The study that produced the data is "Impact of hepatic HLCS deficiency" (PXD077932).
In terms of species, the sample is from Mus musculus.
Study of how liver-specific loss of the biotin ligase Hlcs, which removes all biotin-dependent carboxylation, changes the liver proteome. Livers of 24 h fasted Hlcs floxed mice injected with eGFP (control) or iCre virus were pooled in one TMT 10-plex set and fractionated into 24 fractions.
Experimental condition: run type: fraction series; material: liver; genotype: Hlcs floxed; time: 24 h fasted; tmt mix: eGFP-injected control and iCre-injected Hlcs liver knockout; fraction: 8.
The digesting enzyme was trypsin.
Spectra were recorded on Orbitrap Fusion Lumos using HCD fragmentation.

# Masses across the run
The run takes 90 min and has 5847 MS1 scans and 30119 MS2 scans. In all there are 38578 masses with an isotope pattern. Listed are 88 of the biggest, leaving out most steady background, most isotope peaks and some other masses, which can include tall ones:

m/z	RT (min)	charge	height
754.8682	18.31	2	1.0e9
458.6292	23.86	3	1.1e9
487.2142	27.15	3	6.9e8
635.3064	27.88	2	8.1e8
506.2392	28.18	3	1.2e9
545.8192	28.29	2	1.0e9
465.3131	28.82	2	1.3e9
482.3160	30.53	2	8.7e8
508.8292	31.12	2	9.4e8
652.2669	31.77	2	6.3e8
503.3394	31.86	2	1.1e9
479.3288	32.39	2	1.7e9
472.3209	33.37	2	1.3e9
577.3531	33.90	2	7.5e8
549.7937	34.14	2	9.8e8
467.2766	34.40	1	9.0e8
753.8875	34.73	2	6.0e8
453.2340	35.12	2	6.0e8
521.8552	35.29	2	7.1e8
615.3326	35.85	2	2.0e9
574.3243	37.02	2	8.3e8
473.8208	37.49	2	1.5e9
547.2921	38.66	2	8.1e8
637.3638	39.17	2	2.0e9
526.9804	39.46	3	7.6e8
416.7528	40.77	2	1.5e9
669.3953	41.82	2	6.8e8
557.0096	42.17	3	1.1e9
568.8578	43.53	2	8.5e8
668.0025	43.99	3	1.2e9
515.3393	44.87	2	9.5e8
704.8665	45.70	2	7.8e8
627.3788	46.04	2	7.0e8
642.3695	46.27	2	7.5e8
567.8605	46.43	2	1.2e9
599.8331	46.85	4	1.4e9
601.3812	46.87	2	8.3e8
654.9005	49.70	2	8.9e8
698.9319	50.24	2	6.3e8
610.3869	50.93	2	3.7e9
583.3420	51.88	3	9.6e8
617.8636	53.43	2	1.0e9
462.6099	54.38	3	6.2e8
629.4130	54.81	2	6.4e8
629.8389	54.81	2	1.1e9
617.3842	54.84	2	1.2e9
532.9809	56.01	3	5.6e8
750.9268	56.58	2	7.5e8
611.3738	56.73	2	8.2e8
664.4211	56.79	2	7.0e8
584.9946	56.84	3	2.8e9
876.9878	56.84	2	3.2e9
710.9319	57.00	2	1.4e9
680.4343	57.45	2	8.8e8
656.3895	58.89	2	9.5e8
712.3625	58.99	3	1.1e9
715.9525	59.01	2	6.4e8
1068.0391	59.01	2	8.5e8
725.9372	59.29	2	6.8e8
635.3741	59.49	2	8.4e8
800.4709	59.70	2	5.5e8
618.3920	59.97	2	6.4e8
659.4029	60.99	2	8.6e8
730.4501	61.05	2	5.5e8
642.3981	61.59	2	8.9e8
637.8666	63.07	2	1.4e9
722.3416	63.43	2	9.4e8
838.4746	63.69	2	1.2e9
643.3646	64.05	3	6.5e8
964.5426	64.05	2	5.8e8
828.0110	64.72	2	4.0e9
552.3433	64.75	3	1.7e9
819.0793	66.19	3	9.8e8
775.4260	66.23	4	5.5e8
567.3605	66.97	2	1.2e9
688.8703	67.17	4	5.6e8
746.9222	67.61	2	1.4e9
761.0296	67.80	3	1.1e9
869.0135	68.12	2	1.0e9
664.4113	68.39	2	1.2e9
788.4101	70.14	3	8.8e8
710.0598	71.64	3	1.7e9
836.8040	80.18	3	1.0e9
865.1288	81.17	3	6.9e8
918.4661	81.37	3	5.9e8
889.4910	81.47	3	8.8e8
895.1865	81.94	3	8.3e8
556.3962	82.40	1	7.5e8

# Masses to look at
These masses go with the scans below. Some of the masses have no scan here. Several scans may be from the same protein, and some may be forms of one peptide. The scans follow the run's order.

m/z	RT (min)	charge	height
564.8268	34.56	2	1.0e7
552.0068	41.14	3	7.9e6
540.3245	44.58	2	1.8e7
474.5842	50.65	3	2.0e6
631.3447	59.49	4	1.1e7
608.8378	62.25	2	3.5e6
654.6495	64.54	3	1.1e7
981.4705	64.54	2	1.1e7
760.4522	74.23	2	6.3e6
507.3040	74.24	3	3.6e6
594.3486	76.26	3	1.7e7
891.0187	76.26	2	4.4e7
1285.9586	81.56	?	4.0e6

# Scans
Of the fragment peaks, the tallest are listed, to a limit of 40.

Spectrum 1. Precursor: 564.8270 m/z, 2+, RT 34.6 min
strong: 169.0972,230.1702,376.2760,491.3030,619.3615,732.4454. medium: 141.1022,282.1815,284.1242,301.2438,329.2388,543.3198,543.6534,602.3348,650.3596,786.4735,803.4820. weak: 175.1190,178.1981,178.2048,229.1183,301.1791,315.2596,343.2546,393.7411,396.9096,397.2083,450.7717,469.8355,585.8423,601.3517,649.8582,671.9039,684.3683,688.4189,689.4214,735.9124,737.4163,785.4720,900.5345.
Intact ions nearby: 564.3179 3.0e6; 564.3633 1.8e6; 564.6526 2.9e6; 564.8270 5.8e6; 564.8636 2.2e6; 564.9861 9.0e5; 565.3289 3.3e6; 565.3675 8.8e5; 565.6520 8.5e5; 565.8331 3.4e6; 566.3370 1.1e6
Peak annotations: 141.1022 -> internal-PA-CO, 169.0972 -> internal-PA, 229.1183 -> b2, 230.1702 -> cleaved tag, 282.1815 -> internal-PAL, 284.1242 -> internal-DPA, 376.2760 -> y1, 397.2083 -> b4, 450.7717 -> y6²⁺, 491.3030 -> y2, 601.3517 -> y3-H2O, 602.3348 -> y3-NH3, 619.3615 -> y3, 732.4454 -> y4, 785.4720 -> y5-H2O, 803.4820 -> y5, 900.5345 -> y6
Ranked matches:
1. LDPALQDK(+229.16) [0.99]
Source protein: Golgi apparatus protein 1 (Glg1, Q61543)

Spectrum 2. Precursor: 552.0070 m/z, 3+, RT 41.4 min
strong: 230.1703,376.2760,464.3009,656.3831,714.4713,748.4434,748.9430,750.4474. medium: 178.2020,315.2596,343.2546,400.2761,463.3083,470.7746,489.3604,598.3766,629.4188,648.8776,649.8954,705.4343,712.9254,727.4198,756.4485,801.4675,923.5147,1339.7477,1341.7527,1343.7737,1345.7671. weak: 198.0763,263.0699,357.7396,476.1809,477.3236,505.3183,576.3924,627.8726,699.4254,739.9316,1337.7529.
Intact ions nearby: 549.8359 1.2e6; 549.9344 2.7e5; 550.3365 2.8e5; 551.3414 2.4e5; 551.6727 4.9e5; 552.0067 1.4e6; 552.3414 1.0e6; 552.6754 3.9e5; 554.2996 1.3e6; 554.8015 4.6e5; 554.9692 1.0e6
Peak annotations: 230.1703 -> cleaved tag, 315.2596 -> a1, 343.2546 -> b1, 357.7396 -> y4²⁺, 376.2760 -> y1, 400.2761 -> b2, 464.3009 -> y6²⁺, 470.7746 -> b7²⁺, 489.3604 -> y2, 598.3766 -> b4, 627.8726 -> y9²⁺, 656.3831 -> y10²⁺, 699.4254 -> a5, 714.4713 -> y4, 727.4198 -> b5, 923.5147 -> b7-NH3
Ranked matches:
1. (+229.16)-LGPTEGRPQLK(+229.16) [0.99]
Source protein: Small ribosomal subunit protein uS12m (Mrps12, O35680)

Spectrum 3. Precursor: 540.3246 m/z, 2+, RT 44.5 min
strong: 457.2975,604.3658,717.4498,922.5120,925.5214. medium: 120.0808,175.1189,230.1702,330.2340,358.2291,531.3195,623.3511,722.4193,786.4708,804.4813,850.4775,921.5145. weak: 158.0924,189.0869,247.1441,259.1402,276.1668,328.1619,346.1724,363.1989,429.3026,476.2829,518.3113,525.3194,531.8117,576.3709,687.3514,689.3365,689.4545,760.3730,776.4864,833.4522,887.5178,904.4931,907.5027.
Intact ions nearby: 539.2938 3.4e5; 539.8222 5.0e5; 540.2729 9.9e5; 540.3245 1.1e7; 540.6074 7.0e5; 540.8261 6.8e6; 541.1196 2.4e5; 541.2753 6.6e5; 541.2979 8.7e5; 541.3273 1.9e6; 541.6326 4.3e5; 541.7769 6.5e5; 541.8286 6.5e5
Peak annotations: 120.0808 -> imm. F, 158.0924 -> y1-NH3, 175.1189 -> y1, 189.0869 -> internal-ST, 230.1702 -> cleaved tag, 247.1441 -> internal-VF, 259.1402 -> y2-NH3, 276.1668 -> y2, 330.2340 -> a1, 346.1724 -> y3-NH3, 358.2291 -> b1, 363.1989 -> y3, 429.3026 -> a2, 457.2975 -> b2, 476.2829 -> y4, 531.3195 -> p-H2O²⁺, 531.8117 -> p-NH3²⁺, 576.3709 -> a3, 604.3658 -> b3, 623.3511 -> y5, 689.4545 -> a4, 717.4498 -> b4, 722.4193 -> y6, 776.4864 -> a5, 786.4708 -> b5-H2O, 804.4813 -> b5, 887.5178 -> b6-H2O
Ranked matches:
1. (+229.16)-QVFLSTR [0.99]
Source protein: Flavin-containing monooxygenase 5 (Fmo5, P97872) (or a close relative)

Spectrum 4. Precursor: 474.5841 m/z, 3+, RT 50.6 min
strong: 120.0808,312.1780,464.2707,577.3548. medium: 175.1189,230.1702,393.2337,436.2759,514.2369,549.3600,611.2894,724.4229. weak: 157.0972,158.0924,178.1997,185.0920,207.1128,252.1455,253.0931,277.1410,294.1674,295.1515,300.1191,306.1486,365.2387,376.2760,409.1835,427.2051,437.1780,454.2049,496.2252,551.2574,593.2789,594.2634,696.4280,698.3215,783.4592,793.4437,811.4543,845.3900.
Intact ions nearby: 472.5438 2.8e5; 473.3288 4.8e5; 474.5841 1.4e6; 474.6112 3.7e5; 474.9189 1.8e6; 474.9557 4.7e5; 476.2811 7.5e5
Peak annotations: 120.0808 -> imm. F, 157.0972 -> internal-SP-CO, 158.0924 -> y1-NH3, 175.1189 -> y1, 185.0920 -> internal-SP, 230.1702 -> cleaved tag, 253.0931 -> internal-DH, 294.1674 -> y2-H2O, 295.1515 -> y2-NH3, 300.1191 -> internal-PSD, 306.1486 -> y5²⁺, 312.1780 -> y2, 365.2387 -> a1, 393.2337 -> b1, 427.2051 -> y3, 436.2759 -> a2, 437.1780 -> internal-PSDH, 464.2707 -> b2, 496.2252 -> y4-H2O, 514.2369 -> y4, 549.3600 -> a3, 577.3548 -> b3, 593.2789 -> y5-H2O, 594.2634 -> y5-NH3, 611.2894 -> y5, 696.4280 -> a4, 698.3215 -> y6, 724.4229 -> b4, 783.4592 -> a5, 793.4437 -> b5-H2O, 811.4543 -> b5, 845.3900 -> y7
Ranked matches:
1. (+229.16)-YALFSPSDHR [0.99]
Source protein: DIS3-like exonuclease 2 (Dis3l2, Q8CI75)

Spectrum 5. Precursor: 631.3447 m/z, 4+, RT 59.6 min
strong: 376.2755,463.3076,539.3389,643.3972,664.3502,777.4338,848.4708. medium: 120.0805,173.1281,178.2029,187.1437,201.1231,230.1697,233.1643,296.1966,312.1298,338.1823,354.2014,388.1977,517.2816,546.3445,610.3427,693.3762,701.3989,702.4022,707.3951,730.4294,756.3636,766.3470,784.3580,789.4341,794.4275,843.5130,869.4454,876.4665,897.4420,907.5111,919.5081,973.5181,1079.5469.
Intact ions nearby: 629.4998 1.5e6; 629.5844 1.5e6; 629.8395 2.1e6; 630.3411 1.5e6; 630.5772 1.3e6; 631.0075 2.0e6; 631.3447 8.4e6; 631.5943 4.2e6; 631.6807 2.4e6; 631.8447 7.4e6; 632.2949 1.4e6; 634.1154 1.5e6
Peak annotations: 173.1281 -> a2, 201.1231 -> b2, 230.1697 -> cleaved tag, 296.1966 -> b3-H2O, 376.2755 -> y1, 702.4022 -> y4-NH3, 707.3951 -> b11²⁺, 789.4341 -> y10-H2O²⁺, 843.5130 -> y6-CH4SO, 907.5111 -> y6
Ranked matches:
1. LSISTPDRGK(+229.16)EDSSTPVM(+15.99)K(+229.16) [0.60]
Source protein: DIS3-like exonuclease 2 (Dis3l2, Q8CI75), if the peptide is right

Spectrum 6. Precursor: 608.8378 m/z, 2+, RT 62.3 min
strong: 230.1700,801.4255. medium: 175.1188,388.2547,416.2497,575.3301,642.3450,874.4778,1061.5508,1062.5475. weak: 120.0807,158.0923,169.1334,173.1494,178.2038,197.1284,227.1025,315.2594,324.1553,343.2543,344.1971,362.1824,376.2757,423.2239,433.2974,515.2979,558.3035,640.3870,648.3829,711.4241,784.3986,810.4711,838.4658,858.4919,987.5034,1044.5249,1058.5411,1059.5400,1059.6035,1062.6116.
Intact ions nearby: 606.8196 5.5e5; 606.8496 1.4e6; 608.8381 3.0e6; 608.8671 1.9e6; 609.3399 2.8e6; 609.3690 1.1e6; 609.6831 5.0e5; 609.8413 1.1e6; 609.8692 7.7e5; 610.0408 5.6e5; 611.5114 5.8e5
Peak annotations: 120.0807 -> imm. F, 158.0923 -> y1-NH3, 169.1334 -> internal-PV-CO, 175.1188 -> y1, 197.1284 -> internal-PV, 227.1025 -> internal-PE, 230.1700 -> cleaved tag, 324.1553 -> internal-PEP, 344.1971 -> internal-PVF, 362.1824 -> y3-NH3, 388.2547 -> a1, 416.2497 -> b1, 423.2239 -> internal-PEPV, 558.3035 -> y5-NH3, 575.3301 -> y5, 642.3450 -> b3, 784.3986 -> y7-NH3, 801.4255 -> y7, 810.4711 -> a5, 838.4658 -> b5
Ranked matches:
1. (+229.16)-WPEPVFGR [0.98]
Source protein: Mannan-binding lectin serine protease 2 (Masp2, Q91WP0)
Likely co-fragmented peptide: (+229.16)-LPEAAFLAR [z=2] - 640.3870 -> b4, 648.3829 -> y6, 711.4241 -> b5, 858.4919 -> b6, 874.4778 -> y8

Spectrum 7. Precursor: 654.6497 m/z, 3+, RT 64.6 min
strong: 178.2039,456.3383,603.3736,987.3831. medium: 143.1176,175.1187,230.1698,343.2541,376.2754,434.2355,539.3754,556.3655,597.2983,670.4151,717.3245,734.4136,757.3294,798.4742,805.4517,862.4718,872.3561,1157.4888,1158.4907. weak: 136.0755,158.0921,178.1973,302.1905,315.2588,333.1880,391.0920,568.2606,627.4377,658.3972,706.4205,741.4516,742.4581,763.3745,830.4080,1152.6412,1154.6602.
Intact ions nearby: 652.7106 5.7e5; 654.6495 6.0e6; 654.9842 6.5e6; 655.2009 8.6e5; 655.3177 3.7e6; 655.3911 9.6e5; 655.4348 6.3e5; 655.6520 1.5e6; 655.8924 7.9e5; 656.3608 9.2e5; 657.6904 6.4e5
Peak annotations: 136.0755 -> imm. Y, 158.0921 -> y1-NH3, 175.1187 -> y1, 230.1698 -> cleaved tag, 315.2588 -> a1, 333.1880 -> y3, 343.2541 -> b1, 391.0920 -> internal-DDC(+57.02), 434.2355 -> y4, 456.3383 -> b2, 539.3754 -> b3-CH4SO, 597.2983 -> y5, 603.3736 -> b3, 670.4151 -> b4-CH4SO, 706.4205 -> a4, 734.4136 -> b4, 741.4516 -> b5-CH4SO, 757.3294 -> y6, 798.4742 -> b6-CH4SO, 805.4517 -> b5, 862.4718 -> b6, 872.3561 -> y7, 987.3831 -> y8, 1157.4888 -> y10
Ranked matches:
1. (+229.16)-LLM(+15.99)MAGIDDC(+57.02)YTSAR [0.99]
Source protein: Small ribosomal subunit protein uS5 (Rps2, P25444)

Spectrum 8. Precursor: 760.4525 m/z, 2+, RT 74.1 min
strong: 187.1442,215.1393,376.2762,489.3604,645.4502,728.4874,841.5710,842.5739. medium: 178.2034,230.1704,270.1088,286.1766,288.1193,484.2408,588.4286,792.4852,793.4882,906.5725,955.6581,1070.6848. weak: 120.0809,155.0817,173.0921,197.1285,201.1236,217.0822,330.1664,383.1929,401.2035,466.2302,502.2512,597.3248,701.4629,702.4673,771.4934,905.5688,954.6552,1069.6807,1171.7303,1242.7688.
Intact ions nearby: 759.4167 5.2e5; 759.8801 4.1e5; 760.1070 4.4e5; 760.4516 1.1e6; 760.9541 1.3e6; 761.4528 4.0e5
Peak annotations: 155.0817 -> internal-AT-H2O, 173.0921 -> internal-AT, 187.1442 -> a2, 197.1285 -> b2-H2O, 215.1393 -> b2, 217.0822 -> internal-TD, 230.1704 -> cleaved tag, 270.1088 -> internal-ATD-H2O, 286.1766 -> b3, 288.1193 -> internal-ATD, 330.1664 -> internal-TDI, 376.2762 -> y1, 401.2035 -> internal-LATD, 484.2408 -> b5-H2O, 489.3604 -> y2, 502.2512 -> b5, 588.4286 -> y3, 597.3248 -> b6-H2O, 645.4502 -> y4, 728.4874 -> y5-CH4SO, 792.4852 -> y5, 841.5710 -> y6-CH4SO, 905.5688 -> y6, 954.6552 -> y7-CH4SO, 1069.6807 -> y8-CH4SO
Ranked matches:
1. TLATDILM(+15.99)GVLK(+229.16) [0.95]
Source protein: ATP-dependent RNA helicase DHX15 (Dhx15, O35286)

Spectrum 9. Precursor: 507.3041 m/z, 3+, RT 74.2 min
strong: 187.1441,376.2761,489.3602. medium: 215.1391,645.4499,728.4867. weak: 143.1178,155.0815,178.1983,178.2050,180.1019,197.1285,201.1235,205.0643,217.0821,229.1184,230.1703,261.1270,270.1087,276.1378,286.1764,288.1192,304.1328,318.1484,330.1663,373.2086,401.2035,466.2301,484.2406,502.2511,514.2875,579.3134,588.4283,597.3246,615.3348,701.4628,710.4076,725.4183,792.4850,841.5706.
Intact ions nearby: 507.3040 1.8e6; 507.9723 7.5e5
The same neutral mass as scan 8, at another charge and at about the same time. Recurring here: scan 8's b2, b3, b5, y1, y2, y3, y4 and y5.
Peak annotations: 187.1441 -> a2, 197.1285 -> b2-H2O, 201.1235 -> internal-DI-CO, 205.0643 -> internal-M(+15.99)G, 215.1391 -> b2, 217.0821 -> internal-TD, 229.1184 -> internal-DI, 230.1703 -> cleaved tag, 261.1270 -> internal-LM(+15.99), 270.1087 -> internal-ATD-H2O, 286.1764 -> b3, 288.1192 -> internal-ATD, 304.1328 -> internal-M(+15.99)GV, 318.1484 -> internal-LM(+15.99)G, 330.1663 -> internal-TDI, 376.2761 -> y1, 401.2035 -> internal-LATD, 484.2406 -> b5-H2O, 489.3602 -> y2, 502.2511 -> b5, 588.4283 -> y3, 597.3246 -> b6-H2O, 615.3348 -> b6, 645.4499 -> y4, 710.4076 -> b7-H2O, 728.4867 -> y5-CH4SO, 792.4850 -> y5, 841.5706 -> y6-CH4SO
Ranked matches:
1. TLATDILM(+15.99)GVLK(+229.16) [0.99]
Source protein: ATP-dependent RNA helicase DHX15 (Dhx15, O35286)

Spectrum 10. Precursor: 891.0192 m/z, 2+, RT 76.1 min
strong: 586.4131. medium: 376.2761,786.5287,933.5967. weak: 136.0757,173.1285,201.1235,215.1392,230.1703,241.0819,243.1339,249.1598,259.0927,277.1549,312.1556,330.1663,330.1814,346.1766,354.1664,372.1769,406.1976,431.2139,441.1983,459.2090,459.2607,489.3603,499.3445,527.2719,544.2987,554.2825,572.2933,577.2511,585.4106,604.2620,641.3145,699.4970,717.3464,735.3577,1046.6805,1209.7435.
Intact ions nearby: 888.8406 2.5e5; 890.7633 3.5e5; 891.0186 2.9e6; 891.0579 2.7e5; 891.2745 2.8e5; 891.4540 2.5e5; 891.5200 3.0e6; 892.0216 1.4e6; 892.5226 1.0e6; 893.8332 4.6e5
Peak annotations: 136.0757 -> imm. Y, 173.1285 -> a2, 201.1235 -> b2, 215.1392 -> internal-LE-CO, 230.1703 -> cleaved tag, 241.0819 -> internal-EE-H2O, 243.1339 -> internal-LE, 249.1598 -> internal-IY-CO, 259.0927 -> internal-EE, 277.1549 -> internal-IY, 312.1556 -> b3-H2O, 330.1663 -> b3, 354.1664 -> internal-LEE-H2O, 372.1769 -> internal-LEE, 376.2761 -> y1, 406.1976 -> internal-EIY, 431.2139 -> a4, 441.1983 -> b4-H2O, 459.2090 -> b4, 489.3603 -> y2, 544.2987 -> a5, 554.2825 -> b5-H2O, 572.2933 -> b5, 586.4131 -> y3, 699.4970 -> y4, 717.3464 -> b6-H2O, 735.3577 -> b6, 786.5287 -> y5, 933.5967 -> y6, 1046.6805 -> y7, 1209.7435 -> y8
Ranked matches:
1. SLEEIYLFSLPIK(+229.16) [0.99]
Source protein: Small ribosomal subunit protein uS5 (Rps2, P25444)

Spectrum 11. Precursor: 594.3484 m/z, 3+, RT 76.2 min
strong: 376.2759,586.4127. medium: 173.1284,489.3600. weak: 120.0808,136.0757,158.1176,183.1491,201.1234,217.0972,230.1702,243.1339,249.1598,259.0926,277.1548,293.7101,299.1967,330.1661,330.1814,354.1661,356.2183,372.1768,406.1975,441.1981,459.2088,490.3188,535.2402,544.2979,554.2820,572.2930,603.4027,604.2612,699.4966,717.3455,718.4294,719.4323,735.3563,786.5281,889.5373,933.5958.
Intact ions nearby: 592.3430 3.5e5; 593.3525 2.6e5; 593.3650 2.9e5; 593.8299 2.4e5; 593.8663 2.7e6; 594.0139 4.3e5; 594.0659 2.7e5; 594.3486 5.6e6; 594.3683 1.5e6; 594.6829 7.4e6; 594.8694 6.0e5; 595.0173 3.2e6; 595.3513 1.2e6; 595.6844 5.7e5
Same neutral mass as scan 10, at another charge and at about the same time. The peaks in common include that scan's b5, b6, y1, y2, y3, y4, y5 and y6.
Peak annotations: 120.0808 -> imm. F, 136.0757 -> imm. Y, 173.1284 -> a2, 201.1234 -> b2, 230.1702 -> cleaved tag, 243.1339 -> internal-LE, 249.1598 -> internal-IY-CO, 259.0926 -> internal-EE, 277.1548 -> internal-IY, 293.7101 -> y3²⁺, 330.1661 -> b3, 354.1661 -> internal-LEE-H2O, 372.1768 -> internal-LEE, 376.2759 -> y1, 406.1975 -> internal-EIY, 441.1981 -> b4-H2O, 459.2088 -> b4, 489.3600 -> y2, 535.2402 -> internal-EEIY, 544.2979 -> a5, 554.2820 -> b5-H2O, 572.2930 -> b5, 586.4127 -> y3, 699.4966 -> y4, 717.3455 -> b6-H2O, 735.3563 -> b6, 786.5281 -> y5, 933.5958 -> y6
Ranked matches:
1. SLEEIYLFSLPIK(+229.16) [0.99]
Source protein: Small ribosomal subunit protein uS5 (Rps2, P25444)

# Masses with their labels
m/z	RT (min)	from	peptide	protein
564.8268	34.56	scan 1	LDPALQDK(+229.16)	Glg1
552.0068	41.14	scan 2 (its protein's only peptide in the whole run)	(+229.16)-LGPTEGRPQLK(+229.16)	Mrps12 (rests on one peptide)
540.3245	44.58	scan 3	(+229.16)-QVFLSTR	Fmo5 (or a close relative)
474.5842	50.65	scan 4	(+229.16)-YALFSPSDHR	Dis3l2
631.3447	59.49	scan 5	LSISTPDRGK(+229.16)EDSSTPVM(+15.99)K(+229.16) (uncertain)	Dis3l2, if the peptide is right
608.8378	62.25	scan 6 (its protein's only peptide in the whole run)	(+229.16)-WPEPVFGR	Masp2 (rests on one peptide)
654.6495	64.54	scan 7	(+229.16)-LLM(+15.99)MAGIDDC(+57.02)YTSAR	Rps2
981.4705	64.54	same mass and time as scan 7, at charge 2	(+229.16)-LLM(+15.99)MAGIDDC(+57.02)YTSAR	Rps2
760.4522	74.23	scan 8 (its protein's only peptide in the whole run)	TLATDILM(+15.99)GVLK(+229.16)	Dhx15 (rests on one peptide)
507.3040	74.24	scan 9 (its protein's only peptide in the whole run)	TLATDILM(+15.99)GVLK(+229.16)	Dhx15 (rests on one peptide)
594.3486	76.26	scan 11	SLEEIYLFSLPIK(+229.16)	Rps2
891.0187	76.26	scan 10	SLEEIYLFSLPIK(+229.16)	Rps2
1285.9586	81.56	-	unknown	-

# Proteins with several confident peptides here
- Scans 7, 10 and 11: 2 peptides of Small ribosomal subunit protein uS5 (Rps2, P25444). These scans cover residues 77-89 and 213-227 of its 293 residues.